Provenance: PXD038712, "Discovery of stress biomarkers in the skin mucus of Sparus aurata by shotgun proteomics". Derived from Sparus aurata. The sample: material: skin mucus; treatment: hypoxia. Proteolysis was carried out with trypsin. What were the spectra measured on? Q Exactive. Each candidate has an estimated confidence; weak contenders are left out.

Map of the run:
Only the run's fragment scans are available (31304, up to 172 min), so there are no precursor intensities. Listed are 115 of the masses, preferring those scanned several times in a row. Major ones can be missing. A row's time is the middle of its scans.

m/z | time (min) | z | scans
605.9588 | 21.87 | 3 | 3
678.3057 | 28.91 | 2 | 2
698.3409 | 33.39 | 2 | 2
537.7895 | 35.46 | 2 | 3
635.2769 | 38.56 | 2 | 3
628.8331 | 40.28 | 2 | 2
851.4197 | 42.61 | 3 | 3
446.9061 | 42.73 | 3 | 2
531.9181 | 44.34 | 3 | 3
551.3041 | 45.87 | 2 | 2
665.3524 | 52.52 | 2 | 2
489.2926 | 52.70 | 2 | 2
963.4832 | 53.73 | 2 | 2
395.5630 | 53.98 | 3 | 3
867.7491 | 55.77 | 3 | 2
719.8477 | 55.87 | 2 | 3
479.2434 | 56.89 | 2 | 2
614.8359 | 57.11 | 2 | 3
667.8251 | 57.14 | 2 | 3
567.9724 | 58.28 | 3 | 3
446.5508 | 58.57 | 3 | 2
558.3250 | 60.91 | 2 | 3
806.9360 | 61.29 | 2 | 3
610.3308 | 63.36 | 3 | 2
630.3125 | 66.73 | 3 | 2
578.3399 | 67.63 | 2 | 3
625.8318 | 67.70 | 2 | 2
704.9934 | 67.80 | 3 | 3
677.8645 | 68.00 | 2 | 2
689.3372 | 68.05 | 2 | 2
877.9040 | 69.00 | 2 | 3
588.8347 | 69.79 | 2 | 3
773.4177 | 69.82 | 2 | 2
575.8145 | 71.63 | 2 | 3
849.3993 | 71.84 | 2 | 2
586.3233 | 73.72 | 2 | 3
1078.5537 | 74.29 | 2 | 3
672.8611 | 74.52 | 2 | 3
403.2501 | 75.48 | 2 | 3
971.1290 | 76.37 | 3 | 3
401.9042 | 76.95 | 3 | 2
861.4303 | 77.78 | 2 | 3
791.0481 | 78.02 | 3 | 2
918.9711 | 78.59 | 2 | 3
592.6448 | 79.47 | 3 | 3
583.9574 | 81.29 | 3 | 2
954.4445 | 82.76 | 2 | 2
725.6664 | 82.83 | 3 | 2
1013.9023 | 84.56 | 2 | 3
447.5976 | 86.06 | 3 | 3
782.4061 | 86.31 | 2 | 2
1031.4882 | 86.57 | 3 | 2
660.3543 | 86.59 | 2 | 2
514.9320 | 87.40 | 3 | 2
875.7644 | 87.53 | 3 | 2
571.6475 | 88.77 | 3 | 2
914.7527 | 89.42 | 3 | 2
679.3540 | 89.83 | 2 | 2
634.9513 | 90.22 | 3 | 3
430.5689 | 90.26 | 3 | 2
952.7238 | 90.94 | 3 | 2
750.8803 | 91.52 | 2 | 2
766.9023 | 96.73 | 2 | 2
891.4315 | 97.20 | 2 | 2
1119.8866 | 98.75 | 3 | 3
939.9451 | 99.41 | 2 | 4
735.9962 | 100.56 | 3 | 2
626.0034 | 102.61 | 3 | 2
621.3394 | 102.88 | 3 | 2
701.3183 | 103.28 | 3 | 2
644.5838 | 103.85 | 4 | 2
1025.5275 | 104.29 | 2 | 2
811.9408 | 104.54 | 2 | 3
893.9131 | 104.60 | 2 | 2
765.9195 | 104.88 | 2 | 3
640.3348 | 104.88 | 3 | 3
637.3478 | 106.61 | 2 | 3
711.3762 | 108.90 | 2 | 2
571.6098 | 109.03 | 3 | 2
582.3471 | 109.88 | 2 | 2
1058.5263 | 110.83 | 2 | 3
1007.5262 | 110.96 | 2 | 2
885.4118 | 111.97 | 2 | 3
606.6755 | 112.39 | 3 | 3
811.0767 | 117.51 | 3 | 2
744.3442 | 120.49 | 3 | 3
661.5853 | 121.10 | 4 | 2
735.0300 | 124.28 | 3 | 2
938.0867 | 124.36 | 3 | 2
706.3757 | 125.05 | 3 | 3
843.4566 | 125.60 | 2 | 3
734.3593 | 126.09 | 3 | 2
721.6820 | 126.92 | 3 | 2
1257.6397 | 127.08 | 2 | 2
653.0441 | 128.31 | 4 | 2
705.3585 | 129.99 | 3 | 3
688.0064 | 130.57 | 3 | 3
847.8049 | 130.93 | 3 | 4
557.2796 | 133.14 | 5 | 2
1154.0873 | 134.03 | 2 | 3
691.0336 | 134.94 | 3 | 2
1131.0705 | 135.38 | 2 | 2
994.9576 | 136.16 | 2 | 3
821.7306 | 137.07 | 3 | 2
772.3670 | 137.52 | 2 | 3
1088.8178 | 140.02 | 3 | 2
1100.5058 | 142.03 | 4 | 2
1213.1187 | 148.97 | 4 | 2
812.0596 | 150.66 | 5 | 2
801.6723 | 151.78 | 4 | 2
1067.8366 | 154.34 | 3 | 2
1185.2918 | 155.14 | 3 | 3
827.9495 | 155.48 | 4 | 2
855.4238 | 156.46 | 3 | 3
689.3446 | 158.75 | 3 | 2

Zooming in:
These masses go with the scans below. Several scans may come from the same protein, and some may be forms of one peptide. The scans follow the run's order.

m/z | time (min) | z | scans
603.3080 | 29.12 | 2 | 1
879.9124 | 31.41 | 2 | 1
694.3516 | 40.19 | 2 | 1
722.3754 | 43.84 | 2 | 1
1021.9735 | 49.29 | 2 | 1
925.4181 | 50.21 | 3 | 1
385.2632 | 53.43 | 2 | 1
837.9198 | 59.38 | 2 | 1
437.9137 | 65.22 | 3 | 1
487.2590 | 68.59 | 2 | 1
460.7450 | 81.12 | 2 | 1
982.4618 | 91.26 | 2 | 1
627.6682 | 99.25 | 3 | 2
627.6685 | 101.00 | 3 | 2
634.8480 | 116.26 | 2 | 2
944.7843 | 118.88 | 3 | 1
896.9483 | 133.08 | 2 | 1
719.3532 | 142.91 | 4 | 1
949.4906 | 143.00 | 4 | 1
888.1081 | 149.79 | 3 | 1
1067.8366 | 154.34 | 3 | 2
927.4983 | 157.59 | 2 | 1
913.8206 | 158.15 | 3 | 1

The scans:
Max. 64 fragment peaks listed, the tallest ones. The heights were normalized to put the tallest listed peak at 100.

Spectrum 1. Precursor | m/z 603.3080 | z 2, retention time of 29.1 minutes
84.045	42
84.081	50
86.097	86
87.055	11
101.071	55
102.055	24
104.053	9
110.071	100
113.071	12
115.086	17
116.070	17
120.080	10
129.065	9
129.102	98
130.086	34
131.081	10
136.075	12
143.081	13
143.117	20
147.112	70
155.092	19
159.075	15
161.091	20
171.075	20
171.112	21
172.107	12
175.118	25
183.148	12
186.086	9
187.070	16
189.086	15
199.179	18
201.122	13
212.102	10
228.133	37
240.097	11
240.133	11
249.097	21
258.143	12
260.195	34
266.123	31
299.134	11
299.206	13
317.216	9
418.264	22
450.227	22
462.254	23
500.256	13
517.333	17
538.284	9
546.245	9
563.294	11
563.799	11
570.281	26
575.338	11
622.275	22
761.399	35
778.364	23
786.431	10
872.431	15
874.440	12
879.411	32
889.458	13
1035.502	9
Candidate sequences:
* STQQGEISDLK, probability 0.90
Source protein: ELKS/RAB6-interacting/CAST family member 1 (LOC115595301, A0A671VQJ0)
Annotated peaks: 129.102 (y1-H2O), 86.097 (imm(L/I)), 147.112 (y1), 101.071 (imm(Q)), 84.081 (imm(K-NH3)), 84.045 (imm(E-H2O)), 761.399 (y7), 130.086 (y1-NH3), 260.195 (y2), 102.055 (imm(E)), 462.254 (y4), 161.091 (a2), 171.075 (b2-H2O), 872.431 (y8-NH3), 189.086 (b2), 889.458 (y8), 500.256 (y9-H2O++), 575.338 (y5), 299.134 (b3-H2O)

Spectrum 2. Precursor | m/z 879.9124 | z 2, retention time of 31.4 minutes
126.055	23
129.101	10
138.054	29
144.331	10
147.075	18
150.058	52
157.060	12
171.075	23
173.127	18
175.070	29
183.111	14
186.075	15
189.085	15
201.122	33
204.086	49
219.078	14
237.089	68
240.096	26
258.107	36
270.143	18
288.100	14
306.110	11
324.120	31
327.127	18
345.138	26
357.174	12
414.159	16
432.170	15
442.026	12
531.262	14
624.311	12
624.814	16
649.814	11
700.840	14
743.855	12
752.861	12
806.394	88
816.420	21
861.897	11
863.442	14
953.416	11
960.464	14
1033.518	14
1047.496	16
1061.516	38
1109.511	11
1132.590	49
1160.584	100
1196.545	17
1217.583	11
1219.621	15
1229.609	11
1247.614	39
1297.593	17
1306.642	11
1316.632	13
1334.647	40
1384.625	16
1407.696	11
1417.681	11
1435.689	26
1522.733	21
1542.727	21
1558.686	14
Candidate sequences: unidentified

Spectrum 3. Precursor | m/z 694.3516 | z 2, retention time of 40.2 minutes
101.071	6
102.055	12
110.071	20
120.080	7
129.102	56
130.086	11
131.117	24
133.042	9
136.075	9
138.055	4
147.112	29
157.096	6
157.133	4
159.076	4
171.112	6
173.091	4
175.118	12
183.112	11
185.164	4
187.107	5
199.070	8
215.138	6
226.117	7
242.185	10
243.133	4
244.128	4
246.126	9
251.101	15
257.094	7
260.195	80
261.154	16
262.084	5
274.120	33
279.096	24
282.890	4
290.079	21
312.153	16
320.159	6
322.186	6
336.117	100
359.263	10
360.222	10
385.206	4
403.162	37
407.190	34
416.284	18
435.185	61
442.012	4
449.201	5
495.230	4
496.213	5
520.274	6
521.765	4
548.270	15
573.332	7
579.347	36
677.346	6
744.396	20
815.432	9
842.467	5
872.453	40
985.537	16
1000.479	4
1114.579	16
Candidate sequences:
* IC(cam)ELGAGNGGVVNK, probability 0.99
Source protein: Dual specificity mitogen-activated protein kinase kinase 2 (MAP2K2, A0A671WQD6)
Annotated peaks: 129.102 (y1-H2O), 872.453 (y10), 403.162 (b3), 274.120 (b2), 147.112 (y1), 744.396 (y8), 985.537 (y11), 261.154 (y2), 1114.579 (y12), 102.055 (imm(E)), 130.086 (y1-NH3), 360.222 (y3), 133.042 (imm(C(cam))), 246.126 (a2), 815.432 (y9), 573.332 (y6), 244.128 (y2-NH3)

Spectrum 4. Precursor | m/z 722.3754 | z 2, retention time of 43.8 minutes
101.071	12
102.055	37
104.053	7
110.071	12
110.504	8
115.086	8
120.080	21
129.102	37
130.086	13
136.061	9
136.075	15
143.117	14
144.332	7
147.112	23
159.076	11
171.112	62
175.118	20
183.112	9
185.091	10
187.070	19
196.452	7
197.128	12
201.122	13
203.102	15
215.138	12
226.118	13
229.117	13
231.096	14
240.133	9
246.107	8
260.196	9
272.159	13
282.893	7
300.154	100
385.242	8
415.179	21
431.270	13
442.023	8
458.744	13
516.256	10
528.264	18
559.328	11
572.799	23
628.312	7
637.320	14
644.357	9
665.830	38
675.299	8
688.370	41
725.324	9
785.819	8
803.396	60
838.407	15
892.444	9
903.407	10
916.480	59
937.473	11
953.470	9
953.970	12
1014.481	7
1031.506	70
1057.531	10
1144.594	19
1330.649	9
Candidate sequences:
* LGELDLDEQQRK, probability 0.99
Source protein: Dual specificity mitogen-activated protein kinase kinase 2 (MAP2K2, A0A671WQD6)
Annotated peaks: 300.154 (b3), 1031.506 (y8), 171.112 (b2), 803.396 (y6), 916.480 (y7), 688.370 (y5), 665.830 (y11++), 102.055 (imm(E)), 129.102 (y1-H2O), 147.112 (y1), 572.799 (y9++), 415.179 (GELD internal), 1144.594 (y9), 187.070 (GE internal), 528.264 (b5), 637.320 (y10++), 143.117 (a2), 229.117 (LD internal), 431.270 (y3), 272.159 (a3), 201.122 (LD-CO internal), 458.744 (y7++), 130.086 (y1-NH3), 101.071 (imm(Q)), 159.076 (GE-CO internal), 559.328 (y4), 516.256 (y8++), 1330.649 (y11), 628.312 (y10-H2O++), 1014.481 (y8-NH3)

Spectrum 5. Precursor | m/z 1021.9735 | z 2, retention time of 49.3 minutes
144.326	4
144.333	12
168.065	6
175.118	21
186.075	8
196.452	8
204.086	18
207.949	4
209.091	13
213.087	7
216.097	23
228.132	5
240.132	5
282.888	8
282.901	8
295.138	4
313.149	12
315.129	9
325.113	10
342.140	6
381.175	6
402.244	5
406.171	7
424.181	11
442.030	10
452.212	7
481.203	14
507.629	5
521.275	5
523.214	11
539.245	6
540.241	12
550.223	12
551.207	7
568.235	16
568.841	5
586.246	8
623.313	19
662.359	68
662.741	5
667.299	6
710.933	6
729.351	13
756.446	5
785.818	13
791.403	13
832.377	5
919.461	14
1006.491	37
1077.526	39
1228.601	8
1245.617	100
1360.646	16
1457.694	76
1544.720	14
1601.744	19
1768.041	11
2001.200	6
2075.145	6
Candidate sequences:
* EPSQGSPDPAASQEPYQVR, probability 0.99
Source protein: Oxysterol-binding protein (OSBPL11, A0A671WXI4)
Annotated peaks: 1245.617 (y11), 1457.694 (y13), 662.359 (y5), 1077.526 (y9), 1006.491 (y8), 216.097 (SQ internal), 175.118 (y1), 1601.744 (y15), 623.313 (y11++), 568.235 (b6-H2O), 1360.646 (y12), 1544.720 (y14), 481.203 (b5-H2O), 919.461 (y7), 791.403 (y6), 209.091 (b2-H2O), 729.351 (y13++), 313.149 (PSQ internal), 424.181 (b4-H2O), 1228.601 (y11-NH3), 586.246 (b6), 213.087 (PD internal), 452.212 (PDPAA internal), 539.245 (PDPAAS internal), 381.175 (PDPA internal), 402.244 (y3), 240.132 (PAA internal), 228.132 (QV internal), 295.138 (PSQ-H2O internal)

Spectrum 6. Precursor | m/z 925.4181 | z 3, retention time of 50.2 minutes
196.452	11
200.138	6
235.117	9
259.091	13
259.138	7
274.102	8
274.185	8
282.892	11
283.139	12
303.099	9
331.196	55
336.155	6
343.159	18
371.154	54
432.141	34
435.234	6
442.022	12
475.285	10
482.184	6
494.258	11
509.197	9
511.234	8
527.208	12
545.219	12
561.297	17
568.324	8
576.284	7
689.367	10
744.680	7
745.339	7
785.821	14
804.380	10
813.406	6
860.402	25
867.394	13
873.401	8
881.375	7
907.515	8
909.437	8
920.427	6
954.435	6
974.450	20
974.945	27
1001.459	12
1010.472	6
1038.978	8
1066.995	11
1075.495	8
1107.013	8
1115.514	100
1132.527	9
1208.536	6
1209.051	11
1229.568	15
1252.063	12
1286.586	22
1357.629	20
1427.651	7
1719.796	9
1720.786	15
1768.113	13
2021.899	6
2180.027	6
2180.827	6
Candidate sequences:
* SSPSGEPGGAPMPHQAGPGGVDQDSAEVR, probability 0.99
Source protein: Lysine-specific histone demethylase (KDM1A, A0A671V9X6)
Annotated peaks: 1115.514 (y23++), 371.154 (PSGE internal), 974.945 (y19++ iso1), 860.402 (y17++), 1286.586 (y13), 1357.629 (y14), 974.450 (y19++), 343.159 (VDQ internal), 561.297 (y5), 1229.568 (y12), 1720.786 (y17 iso1), 867.394 (y27+++), 1252.063 (y26++), 545.219 (b6), 527.208 (b6-H2O), 283.139 (PGGA internal), 1001.459 (y9-NH3), 1066.995 (y22++), 804.380 (y7), 1719.796 (y17), 1132.527 (y11), 274.102 (SGE internal), 274.185 (y2), 1075.495 (y10), 511.234 (PGGAPM internal), 1208.536 (y25++)

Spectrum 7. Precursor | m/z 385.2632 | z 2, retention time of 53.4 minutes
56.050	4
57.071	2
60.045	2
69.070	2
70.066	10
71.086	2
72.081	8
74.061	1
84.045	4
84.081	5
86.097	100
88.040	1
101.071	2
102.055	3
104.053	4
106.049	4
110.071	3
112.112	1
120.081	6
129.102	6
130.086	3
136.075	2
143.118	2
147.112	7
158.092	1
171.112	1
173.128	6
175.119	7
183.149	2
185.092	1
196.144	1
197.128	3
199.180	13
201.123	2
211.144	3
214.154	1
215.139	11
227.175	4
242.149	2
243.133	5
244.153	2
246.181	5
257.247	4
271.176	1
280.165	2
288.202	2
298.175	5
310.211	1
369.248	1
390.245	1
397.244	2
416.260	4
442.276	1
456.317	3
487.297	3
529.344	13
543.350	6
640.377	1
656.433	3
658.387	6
Candidate sequences:
* ILSPLVK, probability 0.75
* none of these, probability 0.25
Source protein: Phosphopantothenate--cysteine ligase (PPCS, A0A671W681), if the peptide is right
Annotated peaks: 86.097 (imm(L/I)), 199.180 (a2), 70.066 (imm(P)), 72.081 (imm(V)), 147.112 (y1), 543.350 (y5), 173.128 (LS-CO internal), 129.102 (y1-H2O), 84.081 (imm(K-NH3)), 298.175 (LSP internal), 246.181 (y2), 227.175 (b2), 130.086 (y1-NH3), 456.317 (y4), 656.433 (y6), 211.144 (PL internal), 201.123 (LS internal), 280.165 (LSP-H2O internal), 397.244 (SPLV internal), 60.045 (imm(S)), 183.149 (PL-CO internal), 185.092 (SP internal), 310.211 (PLV internal)

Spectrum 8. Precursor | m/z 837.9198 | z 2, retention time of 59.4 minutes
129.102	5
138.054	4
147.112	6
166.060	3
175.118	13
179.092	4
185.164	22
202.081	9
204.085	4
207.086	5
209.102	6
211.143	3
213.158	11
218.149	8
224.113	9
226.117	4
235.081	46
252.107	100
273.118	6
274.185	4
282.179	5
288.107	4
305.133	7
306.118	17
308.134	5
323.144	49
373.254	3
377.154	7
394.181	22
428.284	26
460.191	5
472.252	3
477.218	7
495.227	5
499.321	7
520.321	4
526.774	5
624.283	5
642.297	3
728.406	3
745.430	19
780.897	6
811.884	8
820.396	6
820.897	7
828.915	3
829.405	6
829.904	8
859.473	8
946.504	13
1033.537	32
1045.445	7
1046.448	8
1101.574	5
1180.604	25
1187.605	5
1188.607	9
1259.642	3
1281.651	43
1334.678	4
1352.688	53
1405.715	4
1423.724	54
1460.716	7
Candidate sequences:
* NHAATFSSNPQFVVR, probability 0.99
Source protein: calpain-2 (LOC115597148, A0A671YQ70)
Annotated peaks: 252.107 (b2), 1423.724 (y13), 1352.688 (y12), 323.144 (b3), 235.081 (b2-NH3), 1281.651 (y11), 1033.537 (y9), 1180.604 (y10), 394.181 (b4), 745.430 (y6), 306.118 (b3-NH3), 946.504 (y8), 175.118 (y1), 202.081 (SN internal), 224.113 (a2), 859.473 (y7), 829.904 (precursor-NH3++ iso1), 377.154 (b4-NH3), 477.218 (b5-H2O), 305.133 (b3-H2O), 209.102 (HA internal), 829.405 (precursor-NH3++), 780.897 (y14++), 495.227 (b5), 624.283 (b6-H2O), 520.321 (y4), 1334.678 (y12-H2O), 226.117 (PQ internal), 1405.715 (y13-H2O), 274.185 (y2), 828.915 (precursor-H2O++), 373.254 (y3), 642.297 (b6), 472.252 (PQFV internal), 728.406 (y6-NH3)

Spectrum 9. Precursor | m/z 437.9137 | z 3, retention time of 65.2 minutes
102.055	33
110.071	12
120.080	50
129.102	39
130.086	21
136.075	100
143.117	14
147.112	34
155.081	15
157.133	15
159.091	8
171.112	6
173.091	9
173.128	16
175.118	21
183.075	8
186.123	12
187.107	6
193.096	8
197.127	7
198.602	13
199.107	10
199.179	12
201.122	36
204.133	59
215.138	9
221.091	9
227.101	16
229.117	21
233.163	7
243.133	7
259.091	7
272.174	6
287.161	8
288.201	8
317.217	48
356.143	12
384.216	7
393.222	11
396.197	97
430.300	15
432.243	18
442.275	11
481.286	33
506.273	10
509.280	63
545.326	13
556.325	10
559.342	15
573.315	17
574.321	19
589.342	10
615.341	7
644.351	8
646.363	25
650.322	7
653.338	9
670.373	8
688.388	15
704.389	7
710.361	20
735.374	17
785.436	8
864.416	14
Candidate sequences:
* EAGRIPEEILGK, probability 0.99
Source protein: Dual specificity mitogen-activated protein kinase kinase 2 (MAP2K2, A0A671WQD6)
Annotated peaks: 396.197 (b4-H2O), 509.280 (b5-H2O), 204.133 (y2), 317.217 (y3), 129.102 (y1-H2O), 147.112 (y1), 102.055 (a1), 130.086 (y1-NH3), 735.374 (b7-H2O), 227.101 (PE internal), 688.388 (y6), 559.342 (y5), 430.300 (y4), 143.117 (LG-CO internal), 864.416 (b8-H2O), 198.602 (b4-H2O++), 356.143 (PEE internal), 186.123 (y2-H2O), 393.222 (y7++), 556.325 (y10++), 199.107 (PE-CO internal), 215.138 (EI-CO internal), 173.091 (a2), 785.436 (y7), 183.075 (b2-H2O), 670.373 (y6-H2O), 243.133 (EI internal), 259.091 (EE internal), 384.216 (y7-H2O++), 187.107 (y2-NH3), 171.112 (LG internal)

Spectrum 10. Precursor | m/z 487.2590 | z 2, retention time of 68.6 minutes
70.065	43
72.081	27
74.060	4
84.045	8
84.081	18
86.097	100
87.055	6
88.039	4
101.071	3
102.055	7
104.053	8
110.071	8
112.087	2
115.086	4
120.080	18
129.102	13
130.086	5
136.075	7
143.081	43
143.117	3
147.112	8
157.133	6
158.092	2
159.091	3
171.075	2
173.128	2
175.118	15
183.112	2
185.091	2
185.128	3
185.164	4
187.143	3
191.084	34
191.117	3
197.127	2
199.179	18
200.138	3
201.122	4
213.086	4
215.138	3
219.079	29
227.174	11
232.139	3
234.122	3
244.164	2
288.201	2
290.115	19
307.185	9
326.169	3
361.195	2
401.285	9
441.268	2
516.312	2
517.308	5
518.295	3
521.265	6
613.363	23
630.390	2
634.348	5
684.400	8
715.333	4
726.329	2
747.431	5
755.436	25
Candidate sequences:
* SMAAPDLLR, probability 0.99
Source protein: non-specific serine/threonine protein kinase (TP53RK, A0A671YH52)
Annotated peaks: 86.097 (imm(L/I)), 70.065 (imm(P)), 143.081 (AA internal), 191.084 (a2), 219.079 (b2), 755.436 (y7), 613.363 (y5), 290.115 (b3), 199.179 (LL-CO internal), 175.118 (y1), 227.174 (LL internal), 307.185 (y5++), 401.285 (y3), 684.400 (y6), 104.053 (imm(M)), 213.086 (PD internal), 88.039 (imm(D)), 115.086 (AA-CO internal), 326.169 (PDL internal), 185.091 (PD-CO internal), 112.087 (imm(R-NH3)), 516.312 (y4), 158.092 (y1-NH3), 288.201 (y2)

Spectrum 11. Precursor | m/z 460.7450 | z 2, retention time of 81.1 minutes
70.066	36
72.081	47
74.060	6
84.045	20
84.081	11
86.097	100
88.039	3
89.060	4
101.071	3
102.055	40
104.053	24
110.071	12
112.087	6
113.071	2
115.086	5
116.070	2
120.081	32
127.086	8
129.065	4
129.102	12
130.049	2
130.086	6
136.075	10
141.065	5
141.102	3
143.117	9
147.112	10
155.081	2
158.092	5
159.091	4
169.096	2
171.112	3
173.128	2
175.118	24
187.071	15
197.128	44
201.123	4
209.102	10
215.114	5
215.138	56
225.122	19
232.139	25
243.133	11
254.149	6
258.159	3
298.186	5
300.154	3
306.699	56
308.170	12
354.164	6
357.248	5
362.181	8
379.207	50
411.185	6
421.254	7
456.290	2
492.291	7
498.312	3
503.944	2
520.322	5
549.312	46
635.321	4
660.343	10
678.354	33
Candidate sequences:
* ELEGIFGR, probability 0.99
Source protein: Dual specificity mitogen-activated protein kinase kinase 2 (MAP2K2, A0A671WQD6)
Annotated peaks: 86.097 (imm(L/I)), 215.138 (a2), 379.207 (y3), 549.312 (y5), 102.055 (a1), 678.354 (y6), 120.081 (imm(F)), 232.139 (y2), 175.118 (y1), 84.045 (imm(E-H2O)), 225.122 (b2-H2O), 187.071 (EG internal), 243.133 (b2), 660.343 (y6-H2O), 143.117 (GI-CO internal), 362.181 (y3-NH3), 492.291 (y4), 411.185 (b4-H2O), 354.164 (b3-H2O), 112.087 (imm(R-NH3)), 158.092 (y1-NH3), 215.114 (y2-NH3), 300.154 (LEG internal), 171.112 (GI internal)

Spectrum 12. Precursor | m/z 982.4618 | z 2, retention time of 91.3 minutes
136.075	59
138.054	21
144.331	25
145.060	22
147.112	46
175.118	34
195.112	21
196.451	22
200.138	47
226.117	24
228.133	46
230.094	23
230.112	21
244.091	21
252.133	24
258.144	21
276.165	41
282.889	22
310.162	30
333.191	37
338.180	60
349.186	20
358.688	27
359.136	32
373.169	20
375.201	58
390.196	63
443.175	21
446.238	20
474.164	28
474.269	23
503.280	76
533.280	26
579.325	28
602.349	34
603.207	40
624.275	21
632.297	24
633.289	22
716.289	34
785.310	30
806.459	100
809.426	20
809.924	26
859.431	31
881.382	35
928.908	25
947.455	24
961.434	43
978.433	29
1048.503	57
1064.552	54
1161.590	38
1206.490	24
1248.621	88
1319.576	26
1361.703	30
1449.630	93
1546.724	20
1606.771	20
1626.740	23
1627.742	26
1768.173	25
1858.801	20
Candidate sequences:
* C(cam)PTDELSLTNC(cam)AVINEK, probability 0.99
Source protein: Vesicle-fusing ATPase (NSF, A0A671XHF0)
Annotated peaks: 1248.621 (y11), 503.280 (y4), 390.196 (y3), 1048.503 (y9), 147.112 (y1), 603.207 (b5), 1161.590 (y10), 602.349 (y5), 716.289 (b6), 359.136 (b3), 1361.703 (y12), 785.310 (b7-H2O), 474.164 (b4), 947.455 (y8), 230.094 (a2), 258.144 (y2-H2O), 443.175 (PTDE internal), 373.169 (y3-NH3)

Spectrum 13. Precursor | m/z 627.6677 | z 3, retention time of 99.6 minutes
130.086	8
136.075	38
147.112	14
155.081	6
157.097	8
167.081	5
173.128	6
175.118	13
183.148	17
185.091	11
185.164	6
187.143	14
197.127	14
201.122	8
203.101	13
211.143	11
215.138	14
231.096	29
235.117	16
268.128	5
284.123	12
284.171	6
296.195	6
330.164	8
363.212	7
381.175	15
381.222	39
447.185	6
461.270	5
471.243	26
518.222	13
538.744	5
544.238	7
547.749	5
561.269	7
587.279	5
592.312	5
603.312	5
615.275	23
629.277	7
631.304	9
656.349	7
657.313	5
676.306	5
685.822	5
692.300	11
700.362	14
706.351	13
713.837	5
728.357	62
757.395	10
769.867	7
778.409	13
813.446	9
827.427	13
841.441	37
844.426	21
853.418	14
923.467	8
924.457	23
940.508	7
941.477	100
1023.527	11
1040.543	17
Candidate sequences:
* LPPGEYAIVPSTFQPHK, probability 0.99
Source protein: calpain-2 (LOC115597148, A0A671YQ70)
Annotated peaks: 941.477 (y8), 728.357 (b7), 381.222 (y3), 136.075 (imm(Y)), 841.441 (b8), 471.243 (y8++), 924.457 (y8-NH3), 615.275 (PPGEYA internal), 844.426 (y7), 1040.543 (y9), 183.148 (a2), 235.117 (PH internal), 381.175 (PPGE internal), 197.127 (VP internal), 700.362 (a7), 147.112 (y1), 518.222 (PGEYA internal), 284.123 (PGE internal), 1023.527 (y9-NH3), 185.091 (PS internal), 211.143 (b2), 757.395 (y6), 631.304 (PGEYAI internal), 813.446 (a8), 157.097 (PS-CO internal), 923.467 (y8-H2O), 130.086 (y1-NH3), 940.508 (b9), 544.238 (PPGEY internal), 656.349 (y5), 363.212 (y3-H2O), 284.171 (y2), 155.081 (PG internal), 447.185 (PGEY internal), 167.081 (PS-H2O internal)

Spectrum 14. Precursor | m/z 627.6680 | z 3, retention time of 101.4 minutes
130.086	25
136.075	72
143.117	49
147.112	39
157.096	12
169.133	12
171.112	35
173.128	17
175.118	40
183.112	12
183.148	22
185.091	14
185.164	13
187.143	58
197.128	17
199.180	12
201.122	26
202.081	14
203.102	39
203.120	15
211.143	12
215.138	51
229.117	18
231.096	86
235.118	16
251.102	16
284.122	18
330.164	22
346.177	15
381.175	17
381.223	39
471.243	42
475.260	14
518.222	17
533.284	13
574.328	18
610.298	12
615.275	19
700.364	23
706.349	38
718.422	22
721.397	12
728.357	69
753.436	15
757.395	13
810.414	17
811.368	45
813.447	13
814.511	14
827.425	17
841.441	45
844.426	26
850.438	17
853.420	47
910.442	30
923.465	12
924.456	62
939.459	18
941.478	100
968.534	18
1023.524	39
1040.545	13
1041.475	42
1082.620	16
Same precursor as scan 13, but 2 min later. The peaks in common include scan 13's b8, y1, y3, y6, y7, y8, y8++ and y9.
Candidate sequences:
* LPPGEYAIVPSTFQPHK, probability 0.99
Source protein: calpain-2 (LOC115597148, A0A671YQ70)
Annotated peaks: 941.478 (y8), 136.075 (imm(Y)), 728.357 (b7), 924.456 (y8-NH3), 841.441 (b8), 471.243 (y8++), 381.223 (y3), 147.112 (y1), 1023.524 (y9-NH3), 844.426 (y7), 130.086 (y1-NH3), 700.364 (a7), 183.148 (a2), 615.275 (PPGEYA internal), 284.122 (PGE internal), 381.175 (PPGE internal), 518.222 (PGEYA internal), 813.447 (a8), 1040.545 (y9), 757.395 (y6), 923.465 (y8-H2O), 211.143 (b2)

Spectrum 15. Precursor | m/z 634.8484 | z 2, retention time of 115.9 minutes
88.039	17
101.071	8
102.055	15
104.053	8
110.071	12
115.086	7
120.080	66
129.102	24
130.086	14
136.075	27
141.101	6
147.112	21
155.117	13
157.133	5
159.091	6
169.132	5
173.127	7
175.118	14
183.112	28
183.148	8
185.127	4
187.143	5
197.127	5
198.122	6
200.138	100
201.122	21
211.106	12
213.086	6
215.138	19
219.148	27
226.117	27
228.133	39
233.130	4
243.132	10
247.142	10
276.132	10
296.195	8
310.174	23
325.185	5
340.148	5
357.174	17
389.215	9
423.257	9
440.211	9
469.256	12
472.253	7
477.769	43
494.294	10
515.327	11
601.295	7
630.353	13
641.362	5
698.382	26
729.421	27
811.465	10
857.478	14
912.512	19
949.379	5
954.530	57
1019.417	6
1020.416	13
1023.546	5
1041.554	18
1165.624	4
Candidate sequences:
* NLETIGFAIYK, probability 0.99
Source protein: calpain-2 (LOC115597148, A0A671YQ70)
Annotated peaks: 200.138 (a2), 120.080 (imm(F)), 228.133 (b2), 136.075 (imm(Y)), 698.382 (y6), 129.102 (y1-H2O), 310.174 (y2), 147.112 (y1), 215.138 (TI internal), 912.512 (y8), 1041.554 (y9), 357.174 (b3), 102.055 (imm(E)), 130.086 (y1-NH3), 211.106 (b2-NH3), 276.132 (GFA internal), 243.132 (LE internal), 494.294 (y4), 811.465 (y7), 423.257 (y3), 389.215 (IGFA internal), 440.211 (b4-H2O), 641.362 (y5), 187.143 (TI-CO internal), 157.133 (AI-CO internal), 340.148 (b3-NH3), 197.127 (TI-H2O internal), 1023.546 (y9-H2O), 185.127 (AI internal)
Likely co-fragmented peptide: ISIPQVDLNLR, charge 2, m/z 634.37; its peaks: 175.118 (y1), 201.122 (b2), 515.327 (y4), 630.353 (y5), 729.421 (y6), 857.478 (y7), 954.530 (y8)

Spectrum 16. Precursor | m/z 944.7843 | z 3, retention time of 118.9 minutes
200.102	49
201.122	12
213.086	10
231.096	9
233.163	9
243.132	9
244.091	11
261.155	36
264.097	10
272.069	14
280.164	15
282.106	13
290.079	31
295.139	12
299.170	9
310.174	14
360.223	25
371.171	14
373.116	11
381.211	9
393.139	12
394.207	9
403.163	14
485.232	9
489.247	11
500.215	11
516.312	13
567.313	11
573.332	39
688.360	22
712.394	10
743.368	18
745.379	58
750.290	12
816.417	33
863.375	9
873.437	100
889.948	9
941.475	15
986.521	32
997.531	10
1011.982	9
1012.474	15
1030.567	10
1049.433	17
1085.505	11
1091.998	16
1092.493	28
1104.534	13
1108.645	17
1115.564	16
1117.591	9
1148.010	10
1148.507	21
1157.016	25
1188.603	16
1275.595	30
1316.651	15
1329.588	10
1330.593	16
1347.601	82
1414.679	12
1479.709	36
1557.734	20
Relative to scan 3, this peptide measures about 1444.64 Da heavier. The peaks in common include that scan's y2, y3 and y6.
Candidate sequences:
* AQVGELKDEDFDPIC(cam)ELGAGN(deam)GGVVNK, probability 0.99
Source protein: Dual specificity mitogen-activated protein kinase kinase 2 (MAP2K2, A0A671WQD6)
Annotated peaks: 873.437 (y10), 1347.601 (b12), 745.379 (y8), 200.102 (b2), 573.332 (y6), 261.155 (y2), 816.417 (y9), 986.521 (y11), 290.079 (C(cam)E internal), 1275.595 (y13), 360.223 (y3), 688.360 (y7), 1557.734 (b14), 743.368 (y15++), 1115.564 (y12), 1330.593 (b12-H2O iso1), 371.171 (PIC(cam) internal), 403.163 (IC(cam)E internal), 272.069 (C(cam)E-H2O internal), 516.312 (y5), 244.091 (AGN(deam) internal), 500.215 (PIC(cam)E internal), 1085.505 (b10), 1329.588 (b12-H2O), 213.086 (DP internal), 299.170 (b3), 243.132 (EL internal), 485.232 (b5)

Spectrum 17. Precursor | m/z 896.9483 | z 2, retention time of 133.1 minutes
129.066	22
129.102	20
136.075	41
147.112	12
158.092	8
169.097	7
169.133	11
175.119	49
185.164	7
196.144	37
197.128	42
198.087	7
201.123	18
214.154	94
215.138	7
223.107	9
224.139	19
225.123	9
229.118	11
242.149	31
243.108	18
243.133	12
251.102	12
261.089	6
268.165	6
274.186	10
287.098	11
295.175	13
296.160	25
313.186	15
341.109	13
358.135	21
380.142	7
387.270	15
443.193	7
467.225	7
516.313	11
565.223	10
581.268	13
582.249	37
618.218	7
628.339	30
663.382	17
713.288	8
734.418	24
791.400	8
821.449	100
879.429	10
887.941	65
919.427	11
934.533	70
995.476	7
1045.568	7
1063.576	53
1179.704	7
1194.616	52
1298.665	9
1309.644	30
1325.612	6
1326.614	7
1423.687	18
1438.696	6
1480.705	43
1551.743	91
Candidate sequences:
* QIAGNDMEISAFELVR, probability 0.99
Source protein: calpain-2 (LOC115597148, A0A671YQ70)
Annotated peaks: 821.449 (y7), 214.154 (a2), 1551.743 (y14), 934.533 (y8), 887.941 (precursor-H2O++), 1063.576 (y9), 1194.616 (y10), 175.119 (y1), 1480.705 (y13), 582.249 (b6-NH3), 242.149 (b2), 1309.644 (y11), 296.160 (b3-NH3), 734.418 (y6), 129.066 (AG internal), 358.135 (AGND internal), 224.139 (b2-H2O), 201.123 (IS internal), 1423.687 (y12), 243.108 (AGN internal), 663.382 (y5), 387.270 (y3), 313.186 (b3), 581.268 (b6-H2O), 295.175 (b3-H2O), 243.133 (EI internal), 287.098 (GND internal), 516.313 (y4), 274.186 (y2), 225.123 (b2-NH3), 158.092 (y1-NH3), 713.288 (b7-NH3), 215.138 (EI-CO internal), 467.225 (b5-NH3), 1045.568 (y9-H2O), 261.089 (ME internal)

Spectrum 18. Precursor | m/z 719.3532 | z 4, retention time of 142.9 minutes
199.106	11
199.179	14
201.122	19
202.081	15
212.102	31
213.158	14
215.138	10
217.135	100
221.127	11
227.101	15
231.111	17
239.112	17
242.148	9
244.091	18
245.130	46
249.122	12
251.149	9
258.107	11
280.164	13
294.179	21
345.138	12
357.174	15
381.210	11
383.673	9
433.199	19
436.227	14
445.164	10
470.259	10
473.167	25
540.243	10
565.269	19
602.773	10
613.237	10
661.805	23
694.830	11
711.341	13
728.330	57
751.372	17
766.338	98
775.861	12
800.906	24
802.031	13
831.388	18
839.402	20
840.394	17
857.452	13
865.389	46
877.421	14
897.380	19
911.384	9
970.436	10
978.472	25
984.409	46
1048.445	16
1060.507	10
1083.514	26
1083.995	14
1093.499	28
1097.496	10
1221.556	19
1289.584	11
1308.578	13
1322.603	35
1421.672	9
Candidate sequences:
* IMLITHMQDLQEVTQDLHYENFR, probability 0.99
Source protein: Septin (SEPTIN2, A0A671XN93)
Annotated peaks: 217.135 (a2), 728.330 (y5), 245.130 (b2), 865.389 (y6), 1322.603 (y10), 1093.499 (y8), 978.472 (y7), 661.805 (y10++), 201.122 (VT internal), 565.269 (y4), 1221.556 (y9), 433.199 (y6++), 244.091 (QD internal), 239.112 (TH internal), 357.174 (QDL internal), 877.421 (y21+++), 436.227 (y3), 802.031 (y19+++), 711.341 (y11++), 345.138 (TQD internal), 775.861 (y12++), 258.107 (QE internal), 470.259 (LQEV internal), 215.138 (IT internal), 602.773 (y9-NH3++), 1421.672 (y11), 242.148 (LQ internal), 251.149 (LH internal)

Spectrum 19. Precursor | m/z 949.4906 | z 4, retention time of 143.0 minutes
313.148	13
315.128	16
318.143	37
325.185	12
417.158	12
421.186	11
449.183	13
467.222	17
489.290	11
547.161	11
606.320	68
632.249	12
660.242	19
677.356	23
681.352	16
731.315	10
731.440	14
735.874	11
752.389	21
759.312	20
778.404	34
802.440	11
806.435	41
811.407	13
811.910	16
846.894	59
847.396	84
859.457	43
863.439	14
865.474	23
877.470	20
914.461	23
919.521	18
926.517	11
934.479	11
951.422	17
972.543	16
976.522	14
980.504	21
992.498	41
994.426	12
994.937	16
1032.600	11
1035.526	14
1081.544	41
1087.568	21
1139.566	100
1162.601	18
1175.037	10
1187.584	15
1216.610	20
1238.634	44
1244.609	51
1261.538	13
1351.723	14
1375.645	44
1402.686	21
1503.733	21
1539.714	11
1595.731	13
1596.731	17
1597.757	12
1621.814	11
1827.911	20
Candidate sequences:
* WALSQSNPSALRETVVEVPNITWEDIGGLDDVKR, probability 0.60
* none of these, probability 0.40
Source protein: Transitional endoplasmic reticulum ATPase (VCP, A0A671VWG5), if the peptide is right
Annotated peaks: 859.457 (y8), 1081.544 (b20-NH3++), 914.461 (y16++), 1087.568 (y10), 1503.733 (y13), 1402.686 (y12), 1827.911 (y16), 1216.610 (y11), 811.910 (b15-H2O++), 972.543 (y9), 802.440 (y7)

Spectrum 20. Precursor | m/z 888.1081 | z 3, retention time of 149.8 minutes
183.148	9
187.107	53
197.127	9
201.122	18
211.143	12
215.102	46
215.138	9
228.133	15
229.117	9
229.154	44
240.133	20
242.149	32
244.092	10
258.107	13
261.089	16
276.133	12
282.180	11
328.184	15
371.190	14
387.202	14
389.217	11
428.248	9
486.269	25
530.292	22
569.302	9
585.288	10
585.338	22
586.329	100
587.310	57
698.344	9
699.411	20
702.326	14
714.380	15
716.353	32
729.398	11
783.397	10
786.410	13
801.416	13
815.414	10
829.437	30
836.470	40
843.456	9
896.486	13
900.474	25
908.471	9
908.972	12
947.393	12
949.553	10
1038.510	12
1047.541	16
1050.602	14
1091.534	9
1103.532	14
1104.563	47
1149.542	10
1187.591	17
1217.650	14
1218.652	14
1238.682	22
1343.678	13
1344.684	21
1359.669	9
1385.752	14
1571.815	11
Candidate sequences:
* DVLQEMEMLDAFSTTIHIPNISR as its M+2 isotope, probability 0.99
Source protein: Vesicle-fusing ATPase (NSF, A0A671XHF0)
Annotated peaks: 586.329 (y5), 187.107 (a2), 215.102 (b2), 836.470 (y7), 1238.682 (y11), 699.411 (y6), 328.184 (b3), 1385.752 (y12), 371.190 (LQE internal), 1050.602 (y9), 786.410 (y14++), 1038.510 (y18++), 908.972 (y16++ iso1), 1571.815 (y14), 585.288 (b5), 949.553 (y8), 908.471 (y16++), 569.302 (y5-NH3)

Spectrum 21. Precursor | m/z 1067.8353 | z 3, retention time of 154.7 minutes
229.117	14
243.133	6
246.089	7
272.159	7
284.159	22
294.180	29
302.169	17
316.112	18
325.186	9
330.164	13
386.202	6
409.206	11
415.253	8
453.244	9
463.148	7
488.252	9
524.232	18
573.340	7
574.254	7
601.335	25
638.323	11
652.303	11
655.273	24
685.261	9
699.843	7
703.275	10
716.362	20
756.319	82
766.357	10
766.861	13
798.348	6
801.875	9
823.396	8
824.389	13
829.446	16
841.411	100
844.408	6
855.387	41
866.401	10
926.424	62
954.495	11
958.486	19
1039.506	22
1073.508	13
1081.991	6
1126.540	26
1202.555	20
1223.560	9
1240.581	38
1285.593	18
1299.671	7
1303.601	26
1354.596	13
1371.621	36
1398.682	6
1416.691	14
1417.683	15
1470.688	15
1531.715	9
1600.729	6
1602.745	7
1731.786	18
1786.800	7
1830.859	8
Candidate sequences:
* KMDLIDLEDETIDAEVMNSLAVTMDDFK, probability 0.99
Source protein: Transitional endoplasmic reticulum ATPase (VCP, A0A671VWG5)
Annotated peaks: 756.319 (y6), 926.424 (y8), 855.387 (y7), 1240.581 (y11), 1371.621 (y12), 294.180 (y2), 1303.601 (b11), 1126.540 (y10), 601.335 (b5), 655.273 (y5), 1039.506 (y9), 716.362 (b6), 1202.555 (b10), 958.486 (b8), 524.232 (y4), 1731.786 (b15), 316.112 (DAE internal), 1285.593 (b11-H2O), 829.446 (b7), 1470.688 (y13), 1417.683 (b12 iso1), 229.117 (DL internal), 1416.691 (b12), 1354.596 (y12-NH3), 766.861 (b13++ iso1), 330.164 (TID internal), 1073.508 (b9), 409.206 (y3), 652.303 (b11++), 866.401 (b15++), 766.357 (b13++), 1223.560 (y11-NH3), 801.875 (b14++), 1531.715 (b13), 488.252 (b4), 1830.859 (b16), 272.159 (SLA internal), 463.148 (TMDD internal), 699.843 (b12-H2O++), 1602.745 (b14), 573.340 (a5), 246.089 (MN internal), 1398.682 (b12-H2O), 1081.991 (b19++), 386.202 (NSLA internal), 243.133 (LE internal)

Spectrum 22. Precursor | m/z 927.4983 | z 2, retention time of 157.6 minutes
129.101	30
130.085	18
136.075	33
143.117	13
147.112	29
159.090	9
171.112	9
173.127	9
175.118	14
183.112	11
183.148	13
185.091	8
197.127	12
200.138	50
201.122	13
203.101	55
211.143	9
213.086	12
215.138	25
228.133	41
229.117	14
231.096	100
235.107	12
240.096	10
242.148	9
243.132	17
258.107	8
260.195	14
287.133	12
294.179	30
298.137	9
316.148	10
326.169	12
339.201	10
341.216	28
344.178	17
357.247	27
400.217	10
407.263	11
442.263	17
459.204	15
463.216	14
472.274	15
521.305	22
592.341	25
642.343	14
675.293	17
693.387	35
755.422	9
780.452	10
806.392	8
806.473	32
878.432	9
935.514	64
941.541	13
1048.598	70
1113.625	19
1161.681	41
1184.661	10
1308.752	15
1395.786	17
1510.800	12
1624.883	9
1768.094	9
Candidate sequences:
* TELDRLLASIGRC(cam)PPR, probability 0.40
* none of these, probability 0.60
Source protein: COMM domain-containing protein 3 (COMMD3, A0A671WCP1), if the peptide is right
Annotated peaks: 231.096 (b2), 203.101 (a2), 1395.786 (y12), 344.178 (b3), 459.204 (b4), 175.118 (y1), 326.169 (b3-H2O), 213.086 (b2-H2O), 1510.800 (y13)

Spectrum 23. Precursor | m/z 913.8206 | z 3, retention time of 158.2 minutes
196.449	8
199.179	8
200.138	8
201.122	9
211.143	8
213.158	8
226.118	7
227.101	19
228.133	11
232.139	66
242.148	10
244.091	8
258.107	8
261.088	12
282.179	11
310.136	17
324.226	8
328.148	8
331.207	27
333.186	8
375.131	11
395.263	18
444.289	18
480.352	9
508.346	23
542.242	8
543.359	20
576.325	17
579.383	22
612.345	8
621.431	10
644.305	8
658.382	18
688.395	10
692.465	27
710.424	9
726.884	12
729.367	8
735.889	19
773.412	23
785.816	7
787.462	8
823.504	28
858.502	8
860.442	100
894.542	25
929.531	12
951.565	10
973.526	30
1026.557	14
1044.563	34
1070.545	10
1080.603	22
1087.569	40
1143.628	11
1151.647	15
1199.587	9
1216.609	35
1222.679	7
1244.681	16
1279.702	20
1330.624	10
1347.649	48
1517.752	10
Candidate sequences:
* APILLALMAGEAAGIMENISDDVIVGR, probability 0.99
Source protein: Lysine-specific histone demethylase (KDM1A, A0A671V9X6)
Annotated peaks: 860.442 (y8), 232.139 (y2), 1347.649 (y12), 1087.569 (y10), 1216.609 (y11), 973.526 (y9), 823.504 (b8), 331.207 (y3), 692.465 (b7), 894.542 (b9), 508.346 (b5), 773.412 (y7), 579.383 (b6), 1080.603 (b11), 543.359 (y5), 1279.702 (b14), 444.289 (y4), 658.382 (y6), 395.263 (b4), 1151.647 (b12), 261.088 (ME internal), 228.133 (NI internal), 375.131 (MEN internal), 282.179 (b3), 1070.545 (y10-NH3), 621.431 (PILLAL internal), 1330.624 (y12-NH3), 1517.752 (y14), 242.148 (AGI internal), 951.565 (b10), 201.122 (IS internal), 480.352 (a5), 1199.587 (y11-NH3), 324.226 (PIL internal), 258.107 (AGE internal), 213.158 (VI internal), 211.143 (PI internal), 200.138 (NI-CO internal), 244.091 (EN internal), 1222.679 (b13)

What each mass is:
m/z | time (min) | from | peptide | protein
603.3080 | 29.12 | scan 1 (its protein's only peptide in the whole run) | STQQGEISDLK | ELKS/RAB6-interacting/CAST family member 1 (A0A671VQJ0) (rests on one peptide)
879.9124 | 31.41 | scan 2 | not assigned | -
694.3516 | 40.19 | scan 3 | IC(cam)ELGAGNGGVVNK | MAP2K2
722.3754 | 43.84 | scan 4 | LGELDLDEQQRK | MAP2K2
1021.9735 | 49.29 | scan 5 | EPSQGSPDPAASQEPYQVR | OSBPL11
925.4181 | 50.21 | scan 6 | SSPSGEPGGAPMPHQAGPGGVDQDSAEVR | KDM1A
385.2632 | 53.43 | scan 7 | ILSPLVK (uncertain) | PPCS, if the peptide is right
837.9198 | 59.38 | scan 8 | NHAATFSSNPQFVVR | calpain-2 (A0A671YQ70)
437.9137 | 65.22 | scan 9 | EAGRIPEEILGK | MAP2K2
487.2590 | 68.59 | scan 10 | SMAAPDLLR | TP53RK
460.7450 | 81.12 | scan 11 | ELEGIFGR | MAP2K2
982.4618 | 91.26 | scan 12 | C(cam)PTDELSLTNC(cam)AVINEK | NSF
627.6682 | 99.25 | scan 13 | LPPGEYAIVPSTFQPHK | calpain-2 (A0A671YQ70)
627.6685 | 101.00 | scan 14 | LPPGEYAIVPSTFQPHK | calpain-2 (A0A671YQ70)
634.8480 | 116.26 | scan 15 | NLETIGFAIYK | calpain-2 (A0A671YQ70)
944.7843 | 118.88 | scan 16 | AQVGELKDEDFDPIC(cam)ELGAGN(deam)GGVVNK | MAP2K2
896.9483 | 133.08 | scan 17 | QIAGNDMEISAFELVR | calpain-2 (A0A671YQ70)
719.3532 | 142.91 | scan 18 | IMLITHMQDLQEVTQDLHYENFR | SEPTIN2
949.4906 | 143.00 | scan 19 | WALSQSNPSALRETVVEVPNITWEDIGGLDDVKR (uncertain) | VCP, if the peptide is right
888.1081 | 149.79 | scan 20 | DVLQEMEMLDAFSTTIHIPNISR as its M+2 isotope | NSF
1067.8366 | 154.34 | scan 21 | KMDLIDLEDETIDAEVMNSLAVTMDDFK | VCP
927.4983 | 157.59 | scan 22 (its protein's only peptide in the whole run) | TELDRLLASIGRC(cam)PPR (only a guess) | COMMD3, if the peptide is right (rests on one peptide)
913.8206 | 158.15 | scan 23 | APILLALMAGEAAGIMENISDDVIVGR | KDM1A

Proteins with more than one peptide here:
- Scans 3, 4, 9, 11 and 16: 5 peptides of Dual specificity mitogen-activated protein kinase kinase 2 (MAP2K2, A0A671WQD6). These scans cover residues 40-51, 61-87, 160-171 and 273-280 of its 406 residues.
- Scans 6 and 23: 2 peptides of Lysine-specific histone demethylase (KDM1A, A0A671V9X6). These scans cover residues 81-109 and 701-727 of its 858 residues.
- Scans 8, 13, 14, 15 and 17: 4 peptides of calpain-2 (LOC115597148, A0A671YQ70). These scans cover residues 376-390, 425-435, 474-490 and 537-552 of its 705 residues.
- Scans 12 and 20: 2 peptides of Vesicle-fusing ATPase (NSF, A0A671XHF0). These scans cover residues 13-29 and 643-665 of its 745 residues.